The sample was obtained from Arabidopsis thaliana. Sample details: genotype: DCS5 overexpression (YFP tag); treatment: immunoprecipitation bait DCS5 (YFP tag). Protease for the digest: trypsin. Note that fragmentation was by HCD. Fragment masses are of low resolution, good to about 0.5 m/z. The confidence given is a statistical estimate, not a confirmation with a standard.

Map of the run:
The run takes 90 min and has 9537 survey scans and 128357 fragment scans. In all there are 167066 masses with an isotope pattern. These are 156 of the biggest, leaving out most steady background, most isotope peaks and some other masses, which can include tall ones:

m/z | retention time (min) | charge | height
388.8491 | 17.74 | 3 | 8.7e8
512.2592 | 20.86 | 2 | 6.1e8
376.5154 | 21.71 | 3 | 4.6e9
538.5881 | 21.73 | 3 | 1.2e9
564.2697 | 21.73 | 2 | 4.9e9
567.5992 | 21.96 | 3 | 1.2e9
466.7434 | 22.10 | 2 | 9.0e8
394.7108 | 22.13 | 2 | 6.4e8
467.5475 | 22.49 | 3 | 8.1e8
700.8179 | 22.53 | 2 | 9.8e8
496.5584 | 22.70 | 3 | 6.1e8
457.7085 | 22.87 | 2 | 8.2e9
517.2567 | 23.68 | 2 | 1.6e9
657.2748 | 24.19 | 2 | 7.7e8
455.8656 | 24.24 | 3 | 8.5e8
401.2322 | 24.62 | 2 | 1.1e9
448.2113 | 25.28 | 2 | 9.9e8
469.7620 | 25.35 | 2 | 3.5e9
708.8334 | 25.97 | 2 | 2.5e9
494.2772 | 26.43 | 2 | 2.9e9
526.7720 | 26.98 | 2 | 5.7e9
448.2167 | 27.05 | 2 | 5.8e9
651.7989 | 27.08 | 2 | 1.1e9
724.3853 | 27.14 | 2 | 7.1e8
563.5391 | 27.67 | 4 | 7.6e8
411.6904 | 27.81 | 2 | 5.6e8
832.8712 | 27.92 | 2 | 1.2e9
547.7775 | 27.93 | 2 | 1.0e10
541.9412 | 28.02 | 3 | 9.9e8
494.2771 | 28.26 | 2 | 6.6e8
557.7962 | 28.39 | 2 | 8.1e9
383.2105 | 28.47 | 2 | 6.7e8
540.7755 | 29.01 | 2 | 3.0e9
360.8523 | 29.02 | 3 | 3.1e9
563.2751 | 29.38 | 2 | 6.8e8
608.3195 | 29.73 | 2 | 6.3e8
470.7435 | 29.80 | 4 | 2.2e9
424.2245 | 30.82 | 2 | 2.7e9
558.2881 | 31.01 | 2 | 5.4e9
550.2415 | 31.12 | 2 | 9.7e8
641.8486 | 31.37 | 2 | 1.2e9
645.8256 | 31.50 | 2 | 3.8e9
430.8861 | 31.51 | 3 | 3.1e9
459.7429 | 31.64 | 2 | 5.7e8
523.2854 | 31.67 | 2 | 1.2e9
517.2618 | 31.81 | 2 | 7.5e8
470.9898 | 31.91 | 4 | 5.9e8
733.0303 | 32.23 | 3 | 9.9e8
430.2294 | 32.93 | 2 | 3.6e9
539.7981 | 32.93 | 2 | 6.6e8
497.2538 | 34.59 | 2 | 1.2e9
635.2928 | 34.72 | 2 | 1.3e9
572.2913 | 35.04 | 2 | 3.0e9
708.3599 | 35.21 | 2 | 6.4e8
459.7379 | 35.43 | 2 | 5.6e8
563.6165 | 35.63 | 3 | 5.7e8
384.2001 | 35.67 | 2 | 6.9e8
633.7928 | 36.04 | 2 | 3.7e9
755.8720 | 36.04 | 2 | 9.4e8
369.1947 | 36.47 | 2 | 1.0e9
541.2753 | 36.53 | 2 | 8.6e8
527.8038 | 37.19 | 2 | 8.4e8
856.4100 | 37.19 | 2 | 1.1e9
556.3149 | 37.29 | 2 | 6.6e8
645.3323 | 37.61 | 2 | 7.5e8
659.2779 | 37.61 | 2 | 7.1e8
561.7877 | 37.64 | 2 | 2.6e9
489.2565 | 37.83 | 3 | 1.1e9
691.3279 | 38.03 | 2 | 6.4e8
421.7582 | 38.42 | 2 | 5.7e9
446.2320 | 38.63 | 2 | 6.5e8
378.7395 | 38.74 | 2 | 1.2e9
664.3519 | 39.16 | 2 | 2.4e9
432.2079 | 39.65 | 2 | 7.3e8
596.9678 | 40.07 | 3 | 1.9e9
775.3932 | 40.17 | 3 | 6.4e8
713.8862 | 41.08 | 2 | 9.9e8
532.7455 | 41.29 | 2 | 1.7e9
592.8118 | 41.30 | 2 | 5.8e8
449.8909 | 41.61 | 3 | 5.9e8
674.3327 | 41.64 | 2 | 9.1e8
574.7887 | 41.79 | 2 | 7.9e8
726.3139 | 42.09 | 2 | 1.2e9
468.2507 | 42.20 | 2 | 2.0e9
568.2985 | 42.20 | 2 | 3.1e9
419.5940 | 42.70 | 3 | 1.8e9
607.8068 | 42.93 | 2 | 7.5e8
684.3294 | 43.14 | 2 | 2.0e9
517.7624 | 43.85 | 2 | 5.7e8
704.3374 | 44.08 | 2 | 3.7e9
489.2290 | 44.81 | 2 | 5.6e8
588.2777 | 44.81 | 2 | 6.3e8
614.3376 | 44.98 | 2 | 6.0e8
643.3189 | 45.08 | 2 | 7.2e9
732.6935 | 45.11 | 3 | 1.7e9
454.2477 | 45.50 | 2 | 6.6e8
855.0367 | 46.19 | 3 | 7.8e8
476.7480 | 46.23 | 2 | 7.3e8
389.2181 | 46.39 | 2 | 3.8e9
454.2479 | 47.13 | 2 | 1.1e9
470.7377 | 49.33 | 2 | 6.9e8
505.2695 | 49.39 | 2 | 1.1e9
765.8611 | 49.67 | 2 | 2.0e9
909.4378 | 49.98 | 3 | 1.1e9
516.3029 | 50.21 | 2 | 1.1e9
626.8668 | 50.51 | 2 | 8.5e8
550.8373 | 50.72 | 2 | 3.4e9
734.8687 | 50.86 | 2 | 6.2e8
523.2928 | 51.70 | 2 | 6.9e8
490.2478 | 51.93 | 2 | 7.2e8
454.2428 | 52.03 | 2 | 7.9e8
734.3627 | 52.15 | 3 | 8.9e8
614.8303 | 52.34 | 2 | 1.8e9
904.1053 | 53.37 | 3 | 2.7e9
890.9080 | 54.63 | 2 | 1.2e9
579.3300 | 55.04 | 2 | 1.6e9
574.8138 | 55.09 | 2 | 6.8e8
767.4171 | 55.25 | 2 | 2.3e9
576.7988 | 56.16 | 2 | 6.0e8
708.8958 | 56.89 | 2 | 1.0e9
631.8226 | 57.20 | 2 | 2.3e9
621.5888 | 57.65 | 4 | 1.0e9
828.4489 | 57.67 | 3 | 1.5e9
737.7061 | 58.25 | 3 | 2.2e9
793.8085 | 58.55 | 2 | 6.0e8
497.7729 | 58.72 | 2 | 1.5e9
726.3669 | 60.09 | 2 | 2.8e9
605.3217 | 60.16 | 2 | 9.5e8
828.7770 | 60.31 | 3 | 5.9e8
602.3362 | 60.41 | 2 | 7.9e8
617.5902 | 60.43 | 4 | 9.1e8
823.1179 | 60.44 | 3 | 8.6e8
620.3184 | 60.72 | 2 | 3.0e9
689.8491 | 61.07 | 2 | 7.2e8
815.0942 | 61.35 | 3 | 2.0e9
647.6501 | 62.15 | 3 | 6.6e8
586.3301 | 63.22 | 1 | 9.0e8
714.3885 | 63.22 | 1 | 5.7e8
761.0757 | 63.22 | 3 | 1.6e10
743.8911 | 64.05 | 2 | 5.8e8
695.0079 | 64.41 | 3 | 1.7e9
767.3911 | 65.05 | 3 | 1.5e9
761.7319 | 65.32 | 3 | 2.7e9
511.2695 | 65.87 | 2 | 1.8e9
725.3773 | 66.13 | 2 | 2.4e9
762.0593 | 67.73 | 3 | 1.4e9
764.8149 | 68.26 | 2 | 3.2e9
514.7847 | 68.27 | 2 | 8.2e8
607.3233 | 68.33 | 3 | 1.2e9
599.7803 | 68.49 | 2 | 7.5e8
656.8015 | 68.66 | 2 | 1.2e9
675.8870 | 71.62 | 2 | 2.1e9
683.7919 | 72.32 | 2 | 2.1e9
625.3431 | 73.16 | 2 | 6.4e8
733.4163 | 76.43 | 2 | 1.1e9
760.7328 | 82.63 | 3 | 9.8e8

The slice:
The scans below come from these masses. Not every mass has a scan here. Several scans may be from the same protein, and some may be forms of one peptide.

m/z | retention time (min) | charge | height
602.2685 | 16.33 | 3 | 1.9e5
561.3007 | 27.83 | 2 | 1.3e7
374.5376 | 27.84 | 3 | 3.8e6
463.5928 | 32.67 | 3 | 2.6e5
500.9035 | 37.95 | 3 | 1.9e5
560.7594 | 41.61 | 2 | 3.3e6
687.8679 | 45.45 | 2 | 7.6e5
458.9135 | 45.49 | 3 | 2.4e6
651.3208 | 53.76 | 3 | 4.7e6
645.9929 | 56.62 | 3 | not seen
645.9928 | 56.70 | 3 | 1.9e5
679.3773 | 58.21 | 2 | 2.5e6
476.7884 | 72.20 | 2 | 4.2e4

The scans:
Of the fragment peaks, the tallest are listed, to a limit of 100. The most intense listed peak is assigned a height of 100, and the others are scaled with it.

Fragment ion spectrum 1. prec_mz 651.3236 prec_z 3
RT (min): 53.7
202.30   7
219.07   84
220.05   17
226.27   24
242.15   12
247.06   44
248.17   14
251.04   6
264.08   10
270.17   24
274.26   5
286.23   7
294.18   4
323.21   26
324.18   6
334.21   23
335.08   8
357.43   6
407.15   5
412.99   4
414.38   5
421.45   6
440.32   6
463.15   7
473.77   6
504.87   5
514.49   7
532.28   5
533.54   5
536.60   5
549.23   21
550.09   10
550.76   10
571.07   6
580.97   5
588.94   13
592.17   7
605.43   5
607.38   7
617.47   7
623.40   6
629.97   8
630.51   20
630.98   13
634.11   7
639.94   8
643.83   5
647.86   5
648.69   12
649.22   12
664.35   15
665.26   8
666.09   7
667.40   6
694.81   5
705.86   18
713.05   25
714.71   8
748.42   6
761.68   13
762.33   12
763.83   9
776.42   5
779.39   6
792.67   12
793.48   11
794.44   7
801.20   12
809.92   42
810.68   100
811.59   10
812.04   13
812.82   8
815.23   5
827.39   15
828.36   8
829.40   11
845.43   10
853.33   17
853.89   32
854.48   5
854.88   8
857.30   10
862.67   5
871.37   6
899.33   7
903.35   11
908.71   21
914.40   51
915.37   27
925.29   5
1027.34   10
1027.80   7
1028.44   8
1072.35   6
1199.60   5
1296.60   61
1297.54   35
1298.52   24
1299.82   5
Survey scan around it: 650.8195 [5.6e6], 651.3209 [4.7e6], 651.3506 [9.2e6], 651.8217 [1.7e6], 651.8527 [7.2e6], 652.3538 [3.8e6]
Putative IDs:
#1 M[+15.9949]VSPPKPGDISYDQFVR (0.99)
Marked peaks: a_2 at 219.07, y_11 at 1296.60, y_7 at 914.40, b_2 at 247.06, y_14++ at 809.92, y_11 M+1 at 1297.54, y_15++ at 853.89, y_7 M+1 at 915.37, y_12++ at 713.05, b_3 at 334.21, y_4 at 549.23, y_5 at 664.35, y_6 at 827.39, y_13++ at 761.68, y_11++ at 648.69, y_16++ at 903.35, y_4 M+1 at 550.09, y_5 M+1 at 665.26, y_6 M+1 at 828.36, b_9++ at 463.15, y_2 at 274.26, y_4-NH3 at 532.28, y_10 at 1199.60

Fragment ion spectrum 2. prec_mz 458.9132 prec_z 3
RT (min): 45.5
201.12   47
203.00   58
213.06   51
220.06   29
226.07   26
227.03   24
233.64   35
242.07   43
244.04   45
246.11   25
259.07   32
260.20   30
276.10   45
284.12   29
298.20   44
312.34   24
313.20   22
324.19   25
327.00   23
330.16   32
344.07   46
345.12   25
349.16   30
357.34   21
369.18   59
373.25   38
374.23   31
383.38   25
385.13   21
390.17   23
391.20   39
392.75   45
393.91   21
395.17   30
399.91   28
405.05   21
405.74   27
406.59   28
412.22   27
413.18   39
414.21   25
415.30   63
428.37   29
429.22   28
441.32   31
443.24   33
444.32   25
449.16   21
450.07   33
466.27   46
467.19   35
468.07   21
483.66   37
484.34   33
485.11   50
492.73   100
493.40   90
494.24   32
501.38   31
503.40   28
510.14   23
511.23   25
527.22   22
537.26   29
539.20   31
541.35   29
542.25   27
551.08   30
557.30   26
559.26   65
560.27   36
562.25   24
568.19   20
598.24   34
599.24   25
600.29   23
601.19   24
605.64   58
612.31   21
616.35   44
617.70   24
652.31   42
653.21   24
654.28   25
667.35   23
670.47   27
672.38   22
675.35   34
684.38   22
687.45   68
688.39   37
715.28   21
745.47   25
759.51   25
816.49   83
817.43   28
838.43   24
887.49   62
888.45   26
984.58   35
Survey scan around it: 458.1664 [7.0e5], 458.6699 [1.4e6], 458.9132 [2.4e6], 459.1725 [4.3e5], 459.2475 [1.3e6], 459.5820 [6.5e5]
Putative IDs:
#1 FQDPAEADKLLK (0.99)
Marked peaks: y_9++ at 492.73, y_7 at 816.49, y_6 at 687.45, b_5 at 559.26, y_8 at 887.49, b_2 at 276.10, y_5 at 616.35, b_3 at 391.20, y_3 at 373.25, y_6 M+1 at 688.39, y_9 at 984.58, y_4 at 501.38, y_2 at 260.20, y_7 M+1 at 817.43, y_8 M+1 at 888.45

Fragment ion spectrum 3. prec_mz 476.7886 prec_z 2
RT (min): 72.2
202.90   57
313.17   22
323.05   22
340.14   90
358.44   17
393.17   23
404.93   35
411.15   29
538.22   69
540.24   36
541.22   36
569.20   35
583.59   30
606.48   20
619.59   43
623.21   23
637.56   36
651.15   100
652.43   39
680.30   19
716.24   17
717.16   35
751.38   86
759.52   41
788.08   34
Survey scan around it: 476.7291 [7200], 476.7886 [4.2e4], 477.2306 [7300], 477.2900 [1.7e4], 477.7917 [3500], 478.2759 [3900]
Putative IDs: not identified

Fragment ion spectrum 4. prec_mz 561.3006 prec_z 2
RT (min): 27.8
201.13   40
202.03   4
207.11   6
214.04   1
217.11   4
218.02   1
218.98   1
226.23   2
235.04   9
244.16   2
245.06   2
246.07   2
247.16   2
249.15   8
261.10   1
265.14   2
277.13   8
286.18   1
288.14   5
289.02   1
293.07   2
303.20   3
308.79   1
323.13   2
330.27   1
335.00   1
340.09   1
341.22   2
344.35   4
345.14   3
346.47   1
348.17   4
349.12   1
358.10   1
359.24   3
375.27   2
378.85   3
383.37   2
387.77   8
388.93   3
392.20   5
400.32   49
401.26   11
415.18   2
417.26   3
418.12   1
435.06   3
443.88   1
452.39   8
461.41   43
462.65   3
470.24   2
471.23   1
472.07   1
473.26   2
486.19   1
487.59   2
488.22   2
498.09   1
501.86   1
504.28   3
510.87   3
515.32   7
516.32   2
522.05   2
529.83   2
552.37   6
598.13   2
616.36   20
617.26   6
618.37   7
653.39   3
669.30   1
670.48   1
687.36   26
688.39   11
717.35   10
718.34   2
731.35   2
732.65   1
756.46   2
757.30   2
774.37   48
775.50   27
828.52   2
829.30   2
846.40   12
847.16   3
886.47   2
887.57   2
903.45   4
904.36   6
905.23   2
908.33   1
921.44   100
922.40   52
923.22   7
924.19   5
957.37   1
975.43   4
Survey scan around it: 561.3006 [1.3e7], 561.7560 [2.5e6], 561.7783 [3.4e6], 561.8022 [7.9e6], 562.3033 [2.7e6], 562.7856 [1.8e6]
Putative IDs:
#1 TVFSATDPKR (0.99)
Marked peaks: y_8 at 921.44, y_8 M+1 at 922.40, y_3 at 400.32, y_7 at 774.37, y_8++ at 461.41, b_2 at 201.13, y_7 M+1 at 775.50, y_6 at 687.36, y_5 at 616.36, y_6 M+1 at 688.39, y_3 M+1 at 401.26, y_7++ at 387.77, y_8-H2O++ at 452.39, y_4 at 515.32, y_5 M+1 at 617.26, b_3 at 348.17, y_8-H2O at 903.45, b_4-H2O at 417.26, y_2 at 303.20, y_7-H2O at 756.46, y_4 M+1 at 516.32

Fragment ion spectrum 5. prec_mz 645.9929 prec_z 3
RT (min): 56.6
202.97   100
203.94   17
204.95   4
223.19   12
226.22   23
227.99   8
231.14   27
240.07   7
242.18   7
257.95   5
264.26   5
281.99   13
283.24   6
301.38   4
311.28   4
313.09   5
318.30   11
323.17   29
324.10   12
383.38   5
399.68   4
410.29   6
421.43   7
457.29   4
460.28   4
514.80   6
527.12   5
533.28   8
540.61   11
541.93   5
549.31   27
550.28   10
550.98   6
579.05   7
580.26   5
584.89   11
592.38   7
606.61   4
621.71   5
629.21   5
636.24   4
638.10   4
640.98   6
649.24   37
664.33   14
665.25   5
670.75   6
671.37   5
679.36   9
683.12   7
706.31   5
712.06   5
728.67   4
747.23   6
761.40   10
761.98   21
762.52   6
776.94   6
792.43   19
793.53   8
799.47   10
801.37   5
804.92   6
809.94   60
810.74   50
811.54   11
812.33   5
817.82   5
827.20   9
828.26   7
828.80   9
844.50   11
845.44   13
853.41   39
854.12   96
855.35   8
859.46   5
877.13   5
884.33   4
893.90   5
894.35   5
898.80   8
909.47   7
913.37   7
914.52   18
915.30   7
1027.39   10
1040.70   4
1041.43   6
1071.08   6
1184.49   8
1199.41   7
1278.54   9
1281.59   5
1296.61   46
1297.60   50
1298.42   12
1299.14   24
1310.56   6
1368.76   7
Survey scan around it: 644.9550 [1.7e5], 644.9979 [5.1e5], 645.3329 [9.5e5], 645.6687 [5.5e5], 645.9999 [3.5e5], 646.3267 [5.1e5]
Relative to scan 1, the neutral mass is about 15.99 Da lighter. Shared peaks include scan 1's y_4, y_5, y_7, y_11, y_13++, y_14++ and y_15++. Moved by the same mass: that scan's b_2 to 231.14, b_3 to 318.30.
Putative IDs:
#1 MVSPPKPGDISYDQFVR (0.99)
Marked peaks: y_14++ at 809.94, y_11 at 1296.61, y_15++ at 853.41, y_11++ at 649.24, y_4 at 549.31, b_2 at 231.14, y_7 at 914.52, y_5 at 664.33, b_3 at 318.30, y_15-H2O++ at 844.50, y_14+++ at 540.61, y_13++ at 761.40, y_4 M+1 at 550.28, y_8 at 1027.39, b_9 at 909.47, y_5 M+1 at 665.25

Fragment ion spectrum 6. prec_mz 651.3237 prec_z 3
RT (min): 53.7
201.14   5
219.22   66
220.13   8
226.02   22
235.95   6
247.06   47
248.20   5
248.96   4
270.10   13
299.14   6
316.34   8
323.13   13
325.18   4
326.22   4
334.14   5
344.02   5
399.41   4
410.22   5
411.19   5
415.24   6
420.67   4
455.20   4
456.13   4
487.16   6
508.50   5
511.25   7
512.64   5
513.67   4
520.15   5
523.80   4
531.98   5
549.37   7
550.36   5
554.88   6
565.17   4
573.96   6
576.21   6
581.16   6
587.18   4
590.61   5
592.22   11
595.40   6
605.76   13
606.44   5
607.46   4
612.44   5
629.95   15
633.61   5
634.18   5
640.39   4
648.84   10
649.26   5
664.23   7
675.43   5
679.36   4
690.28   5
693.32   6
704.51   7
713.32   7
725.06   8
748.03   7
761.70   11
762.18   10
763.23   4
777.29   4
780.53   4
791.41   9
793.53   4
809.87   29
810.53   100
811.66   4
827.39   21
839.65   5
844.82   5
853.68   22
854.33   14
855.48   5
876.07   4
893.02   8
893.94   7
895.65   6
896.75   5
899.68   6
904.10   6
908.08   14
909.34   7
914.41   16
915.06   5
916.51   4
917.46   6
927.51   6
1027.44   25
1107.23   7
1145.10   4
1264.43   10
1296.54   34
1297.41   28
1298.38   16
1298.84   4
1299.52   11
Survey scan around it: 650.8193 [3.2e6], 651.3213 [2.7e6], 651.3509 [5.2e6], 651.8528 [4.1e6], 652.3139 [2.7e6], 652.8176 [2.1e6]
The same precursor as scan 1 and at about the same time. The peaks in common include that scan's y_5, y_6, y_7, y_11, y_11++, y_13++, y_14++ and y_15++.
Putative IDs:
#1 M[+15.9949]VSPPKPGDISYDQFVR (0.99)
Marked peaks: a_2 at 219.22, b_2 at 247.06, y_11 at 1296.54, y_14++ at 809.87, y_11 M+1 at 1297.41, y_8 at 1027.44, y_15++ at 853.68, y_6 at 827.39, y_7 at 914.41, y_13++ at 761.70, y_11++ at 648.84, y_4 at 549.37, y_5 at 664.23, b_3 at 334.14

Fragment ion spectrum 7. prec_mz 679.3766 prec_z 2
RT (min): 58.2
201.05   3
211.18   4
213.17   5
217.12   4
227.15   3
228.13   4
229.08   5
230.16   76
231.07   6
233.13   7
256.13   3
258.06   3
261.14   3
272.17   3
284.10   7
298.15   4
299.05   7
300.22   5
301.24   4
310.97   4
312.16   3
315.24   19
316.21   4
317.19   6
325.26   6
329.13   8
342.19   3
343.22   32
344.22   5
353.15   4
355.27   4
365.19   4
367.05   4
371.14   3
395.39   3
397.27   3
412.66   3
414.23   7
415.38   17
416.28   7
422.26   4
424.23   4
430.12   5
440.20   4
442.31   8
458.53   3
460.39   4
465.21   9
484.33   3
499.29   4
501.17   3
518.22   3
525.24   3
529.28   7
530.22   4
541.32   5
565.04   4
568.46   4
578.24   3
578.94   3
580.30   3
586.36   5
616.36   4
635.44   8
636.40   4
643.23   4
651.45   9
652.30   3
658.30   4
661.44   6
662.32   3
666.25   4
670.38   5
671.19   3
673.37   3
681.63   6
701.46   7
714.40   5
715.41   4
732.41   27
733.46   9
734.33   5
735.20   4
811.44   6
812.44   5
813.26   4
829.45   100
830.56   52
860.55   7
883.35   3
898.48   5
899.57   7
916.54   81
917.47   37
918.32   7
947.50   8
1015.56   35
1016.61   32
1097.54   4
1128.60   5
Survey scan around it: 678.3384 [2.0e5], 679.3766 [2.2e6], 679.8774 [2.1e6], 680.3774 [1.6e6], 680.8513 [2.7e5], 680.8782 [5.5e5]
Putative IDs:
#1 SAAIVSPPGLGNFK (0.99)
Marked peaks: y_8 at 829.45, y_9 at 916.54, b_3 at 230.16, y_8 M+1 at 830.56, y_9 M+1 at 917.47, y_10 at 1015.56, b_4 at 343.22, y_7 at 732.41, a_4 at 315.24, y_8++ at 415.38, y_4 at 465.21, y_7 M+1 at 733.46, y_6 at 635.44, b_5 at 442.31, b_6 at 529.28, b_4-H2O at 325.26, y_11 at 1128.60, y_9-H2O at 898.48, y_6 M+1 at 636.40, b_5-H2O at 424.23

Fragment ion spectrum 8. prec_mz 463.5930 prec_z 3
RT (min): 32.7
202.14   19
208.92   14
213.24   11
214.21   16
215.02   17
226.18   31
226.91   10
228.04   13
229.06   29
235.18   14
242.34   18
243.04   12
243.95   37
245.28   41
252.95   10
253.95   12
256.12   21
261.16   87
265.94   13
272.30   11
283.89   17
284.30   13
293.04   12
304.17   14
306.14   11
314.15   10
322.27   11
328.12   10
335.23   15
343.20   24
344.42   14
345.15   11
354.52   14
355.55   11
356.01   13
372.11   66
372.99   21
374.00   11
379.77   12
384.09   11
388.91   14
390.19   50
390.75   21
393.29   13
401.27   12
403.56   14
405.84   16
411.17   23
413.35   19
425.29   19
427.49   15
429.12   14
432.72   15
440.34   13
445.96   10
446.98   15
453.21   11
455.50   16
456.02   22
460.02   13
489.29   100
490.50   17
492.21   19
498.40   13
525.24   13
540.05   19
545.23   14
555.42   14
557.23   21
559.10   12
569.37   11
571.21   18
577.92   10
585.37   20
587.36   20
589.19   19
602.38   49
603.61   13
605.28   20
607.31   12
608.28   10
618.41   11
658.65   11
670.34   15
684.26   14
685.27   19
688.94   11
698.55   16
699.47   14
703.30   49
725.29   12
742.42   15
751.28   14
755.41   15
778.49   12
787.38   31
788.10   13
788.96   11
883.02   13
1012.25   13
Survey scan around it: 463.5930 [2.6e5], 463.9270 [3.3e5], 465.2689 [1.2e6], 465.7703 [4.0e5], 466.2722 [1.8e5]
Putative IDs:
#1 VLKDETTLVENK (0.99)
Marked peaks: y_4 at 489.29, y_2 at 261.16, y_3 at 390.19, y_6 at 703.30, y_5 at 602.38, y_4++ at 245.28, b_7 at 787.38, b_5 at 585.37, b_2 at 213.24

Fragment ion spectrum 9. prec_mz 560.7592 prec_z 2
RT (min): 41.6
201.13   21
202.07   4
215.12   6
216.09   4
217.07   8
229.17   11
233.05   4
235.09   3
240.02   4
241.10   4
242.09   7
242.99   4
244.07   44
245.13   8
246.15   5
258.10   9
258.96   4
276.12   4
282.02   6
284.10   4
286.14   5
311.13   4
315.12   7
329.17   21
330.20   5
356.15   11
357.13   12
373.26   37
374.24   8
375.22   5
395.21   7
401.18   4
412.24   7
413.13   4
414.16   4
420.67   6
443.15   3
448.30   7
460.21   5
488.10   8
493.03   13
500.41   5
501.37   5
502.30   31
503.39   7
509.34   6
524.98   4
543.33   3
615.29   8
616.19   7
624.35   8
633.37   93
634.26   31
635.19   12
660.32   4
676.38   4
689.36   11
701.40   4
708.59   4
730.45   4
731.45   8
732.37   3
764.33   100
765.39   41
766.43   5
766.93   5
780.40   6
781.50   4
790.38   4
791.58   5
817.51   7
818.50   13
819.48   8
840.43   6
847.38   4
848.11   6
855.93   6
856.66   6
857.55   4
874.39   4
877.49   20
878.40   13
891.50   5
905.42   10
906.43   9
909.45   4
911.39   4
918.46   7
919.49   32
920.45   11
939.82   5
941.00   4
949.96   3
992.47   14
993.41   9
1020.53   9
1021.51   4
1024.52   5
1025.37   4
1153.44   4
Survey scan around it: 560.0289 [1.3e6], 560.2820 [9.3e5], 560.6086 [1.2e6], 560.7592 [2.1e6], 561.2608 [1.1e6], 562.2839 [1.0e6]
Putative IDs:
#1 GADLMMEPTR (0.99)
Marked peaks: y_6 at 764.33, y_5 at 633.37, b_3 at 244.07, y_6 M+1 at 765.39, y_3 at 373.26, y_4 at 502.30, y_5 M+1 at 634.26, a_4 at 329.17, y_7 at 877.49, y_8 at 992.47, y_7 M+1 at 878.40, b_4 at 357.13, y_3-NH3 at 356.15, y_8 M+1 at 993.41, y_2-H2O at 258.10, y_3 M+1 at 374.24, y_5-H2O at 615.29, y_4 M+1 at 503.39, a_9 at 918.46, a_5 at 460.21, y_2 at 276.12

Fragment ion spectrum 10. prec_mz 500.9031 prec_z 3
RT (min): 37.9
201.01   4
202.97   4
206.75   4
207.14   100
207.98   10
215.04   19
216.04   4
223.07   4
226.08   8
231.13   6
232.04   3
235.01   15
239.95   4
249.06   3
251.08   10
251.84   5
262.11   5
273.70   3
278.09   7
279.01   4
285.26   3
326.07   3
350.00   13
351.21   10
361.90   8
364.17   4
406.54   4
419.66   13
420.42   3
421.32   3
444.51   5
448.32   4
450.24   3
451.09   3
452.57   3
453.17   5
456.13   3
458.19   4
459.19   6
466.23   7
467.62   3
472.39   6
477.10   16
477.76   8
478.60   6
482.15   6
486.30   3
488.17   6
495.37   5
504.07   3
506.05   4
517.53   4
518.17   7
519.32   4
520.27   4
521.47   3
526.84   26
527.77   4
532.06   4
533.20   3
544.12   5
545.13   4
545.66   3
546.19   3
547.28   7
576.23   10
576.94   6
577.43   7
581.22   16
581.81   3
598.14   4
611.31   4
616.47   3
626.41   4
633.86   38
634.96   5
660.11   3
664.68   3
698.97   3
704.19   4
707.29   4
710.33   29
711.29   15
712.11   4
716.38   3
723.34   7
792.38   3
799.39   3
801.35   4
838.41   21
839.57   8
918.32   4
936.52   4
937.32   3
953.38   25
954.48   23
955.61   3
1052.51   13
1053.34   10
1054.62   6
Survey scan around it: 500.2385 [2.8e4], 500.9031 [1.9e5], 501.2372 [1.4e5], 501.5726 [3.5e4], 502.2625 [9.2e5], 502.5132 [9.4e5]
Putative IDs:
#1 SFDVVDKEDYQR (0.99)
Marked peaks: a_2 at 207.14, y_10++ at 633.86, y_5 at 710.33, y_8++ at 526.84, y_7 at 953.38, y_6 at 838.41, y_4 at 581.22, y_7++ at 477.10, b_2 at 235.01, y_5 M+1 at 711.29, y_8 at 1052.51, b_3 at 350.00, y_6++ at 419.66, y_8 M+1 at 1053.34, y_9++ at 576.23, y_6 M+1 at 839.57, y_3 at 466.23, y_11++ at 707.29

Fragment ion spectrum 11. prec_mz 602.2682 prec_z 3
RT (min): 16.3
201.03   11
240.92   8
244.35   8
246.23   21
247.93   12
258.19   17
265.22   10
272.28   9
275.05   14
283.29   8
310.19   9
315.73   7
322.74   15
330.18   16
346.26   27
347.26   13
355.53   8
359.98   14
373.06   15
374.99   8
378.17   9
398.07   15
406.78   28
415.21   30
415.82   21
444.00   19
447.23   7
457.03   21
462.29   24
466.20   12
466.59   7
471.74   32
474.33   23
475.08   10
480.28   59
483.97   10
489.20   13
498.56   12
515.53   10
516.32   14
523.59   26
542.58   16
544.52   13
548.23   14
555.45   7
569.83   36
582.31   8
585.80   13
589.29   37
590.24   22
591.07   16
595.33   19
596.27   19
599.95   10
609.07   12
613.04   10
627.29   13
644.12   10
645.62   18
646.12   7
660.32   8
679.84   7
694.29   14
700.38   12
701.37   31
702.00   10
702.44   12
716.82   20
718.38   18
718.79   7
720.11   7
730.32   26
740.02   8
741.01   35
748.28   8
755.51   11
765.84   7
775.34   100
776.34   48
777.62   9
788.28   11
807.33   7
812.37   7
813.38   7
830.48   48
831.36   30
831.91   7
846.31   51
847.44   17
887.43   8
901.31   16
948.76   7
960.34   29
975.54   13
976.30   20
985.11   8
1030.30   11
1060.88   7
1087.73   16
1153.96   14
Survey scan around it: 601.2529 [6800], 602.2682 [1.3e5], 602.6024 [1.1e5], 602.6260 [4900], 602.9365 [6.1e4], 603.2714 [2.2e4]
Putative IDs:
#1 KRDEDGEEAGEDGAAQK (0.99)
Marked peaks: y_8 at 775.34, b_8++ at 480.28, y_9 at 846.31, y_8 M+1 at 776.34, y_6 at 589.29, b_6 at 701.37, y_3 at 346.26, b_14++ at 730.32, y_5 at 474.33, b_7++ at 415.82, y_7 at 718.38, y_9 M+1 at 847.44, y_2-NH3 at 258.19, b_5++ at 322.74, b_5-NH3 at 627.29, y_10 at 975.54, b_10++ at 544.52, b_11++ at 609.07, y_7-H2O at 700.38, b_4++ at 265.22, b_11-H2O++ at 599.95, b_15++ at 765.84, b_7-H2O at 812.37

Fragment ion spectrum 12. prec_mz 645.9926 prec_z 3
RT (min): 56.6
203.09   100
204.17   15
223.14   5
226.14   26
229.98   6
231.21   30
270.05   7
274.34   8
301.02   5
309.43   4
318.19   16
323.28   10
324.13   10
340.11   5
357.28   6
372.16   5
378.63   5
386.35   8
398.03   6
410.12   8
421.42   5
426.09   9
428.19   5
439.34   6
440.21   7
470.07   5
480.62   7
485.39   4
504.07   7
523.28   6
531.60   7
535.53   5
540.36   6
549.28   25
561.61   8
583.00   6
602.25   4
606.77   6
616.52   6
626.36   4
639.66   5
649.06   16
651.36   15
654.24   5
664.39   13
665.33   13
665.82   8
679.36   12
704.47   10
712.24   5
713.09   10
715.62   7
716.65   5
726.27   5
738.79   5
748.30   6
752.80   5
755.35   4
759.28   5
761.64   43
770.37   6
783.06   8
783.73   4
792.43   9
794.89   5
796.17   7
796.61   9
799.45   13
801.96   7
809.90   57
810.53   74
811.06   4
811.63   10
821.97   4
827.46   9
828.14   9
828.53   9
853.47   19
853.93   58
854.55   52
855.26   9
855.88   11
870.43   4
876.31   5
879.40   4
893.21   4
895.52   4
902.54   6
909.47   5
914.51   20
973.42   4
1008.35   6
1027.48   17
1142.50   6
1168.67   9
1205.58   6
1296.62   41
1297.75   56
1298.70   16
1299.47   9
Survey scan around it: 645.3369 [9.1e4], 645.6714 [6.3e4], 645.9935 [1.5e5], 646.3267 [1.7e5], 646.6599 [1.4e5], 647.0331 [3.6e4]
Same precursor as scan 5 and at about the same time. Recurring here: that scan's y_5, y_7, y_8, y_11, y_11++, y_13++, y_14++ and y_15++.
Putative IDs:
#1 MVSPPKPGDISYDQFVR (0.99)
Marked peaks: a_2 at 203.09, y_14++ at 809.90, y_13++ at 761.64, y_11 at 1296.62, b_2 at 231.21, y_4 at 549.28, y_7 at 914.51, y_15++ at 853.47, y_8 at 1027.48, b_3 at 318.19, y_11++ at 649.06, y_5 at 664.39, y_12++ at 713.09, y_6 at 827.46, y_2 at 274.34, y_9 at 1142.50, b_9 at 909.47, y_3 at 421.42

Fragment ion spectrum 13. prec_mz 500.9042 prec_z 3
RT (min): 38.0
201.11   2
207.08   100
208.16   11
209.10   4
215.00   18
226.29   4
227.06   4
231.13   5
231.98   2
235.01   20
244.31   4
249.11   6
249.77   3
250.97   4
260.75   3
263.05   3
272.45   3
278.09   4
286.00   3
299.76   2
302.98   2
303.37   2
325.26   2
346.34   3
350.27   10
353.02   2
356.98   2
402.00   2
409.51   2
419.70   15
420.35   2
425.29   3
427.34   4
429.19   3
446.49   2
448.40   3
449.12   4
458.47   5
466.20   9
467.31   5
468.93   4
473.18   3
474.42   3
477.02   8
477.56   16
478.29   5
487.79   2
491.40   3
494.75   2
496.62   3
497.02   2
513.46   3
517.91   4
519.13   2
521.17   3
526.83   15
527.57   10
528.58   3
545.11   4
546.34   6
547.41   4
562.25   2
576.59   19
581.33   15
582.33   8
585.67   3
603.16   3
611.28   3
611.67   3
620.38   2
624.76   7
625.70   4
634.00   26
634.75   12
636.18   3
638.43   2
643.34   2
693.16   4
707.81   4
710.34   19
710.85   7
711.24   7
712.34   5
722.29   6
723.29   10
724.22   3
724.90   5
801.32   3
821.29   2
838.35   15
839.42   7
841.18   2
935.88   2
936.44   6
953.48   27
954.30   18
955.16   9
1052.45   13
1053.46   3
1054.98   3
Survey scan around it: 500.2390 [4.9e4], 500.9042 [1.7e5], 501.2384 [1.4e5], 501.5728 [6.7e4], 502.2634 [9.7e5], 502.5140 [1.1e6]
Same precursor as scan 10 and at about the same time. Shared peaks include scan 10's y_6, y_6++, y_7, y_7++, y_8, y_8++, y_9++ and y_10++.
Putative IDs:
#1 SFDVVDKEDYQR (0.99)
Marked peaks: a_2 at 207.08, y_7 at 953.48, y_10++ at 634.00, b_2 at 235.01, y_5 at 710.34, y_9++ at 576.59, y_7 M+1 at 954.30, y_7++ at 477.56, y_8++ at 526.83, y_6 at 838.35, y_6++ at 419.70, y_4 at 581.33, y_8 at 1052.45, b_3 at 350.27, y_3 at 466.20, y_6 M+1 at 839.42, y_8 M+1 at 1053.46

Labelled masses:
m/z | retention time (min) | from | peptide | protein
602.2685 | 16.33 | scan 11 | KRDEDGEEAGEDGAAQK | Uncharacterized protein (A0A178ULT4)
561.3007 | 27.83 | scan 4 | TVFSATDPKR | PIP2-7 (or a close relative)
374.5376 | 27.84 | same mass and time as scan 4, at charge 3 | TVFSATDPKR | PIP2-7 (or a close relative)
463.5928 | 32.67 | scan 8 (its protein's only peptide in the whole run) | VLKDETTLVENK | RAD23A (rests on one peptide)
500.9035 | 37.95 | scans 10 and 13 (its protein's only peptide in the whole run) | SFDVVDKEDYQR | Uncharacterized protein (A0A5S9X6U9) (rests on one peptide)
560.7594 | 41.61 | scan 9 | GADLMMEPTR | DIR6
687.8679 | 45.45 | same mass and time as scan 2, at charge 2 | FQDPAEADKLLK | YKT61
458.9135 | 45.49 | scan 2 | FQDPAEADKLLK | YKT61
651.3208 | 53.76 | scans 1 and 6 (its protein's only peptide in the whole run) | M[+15.9949]VSPPKPGDISYDQFVR | GGAT2 (rests on one peptide)
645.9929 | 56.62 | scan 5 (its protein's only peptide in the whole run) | MVSPPKPGDISYDQFVR | GGAT2 (rests on one peptide)
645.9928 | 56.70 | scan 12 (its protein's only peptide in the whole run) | MVSPPKPGDISYDQFVR | GGAT2 (rests on one peptide)
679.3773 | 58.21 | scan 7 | SAAIVSPPGLGNFK | DIR6
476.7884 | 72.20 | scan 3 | not assigned | -

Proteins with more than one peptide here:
- Scans 7 and 9: 2 peptides of Dirigent protein 6 (DIR6, Q9SUQ8). These scans cover residues 62-75 and 135-144 of its 187 residues.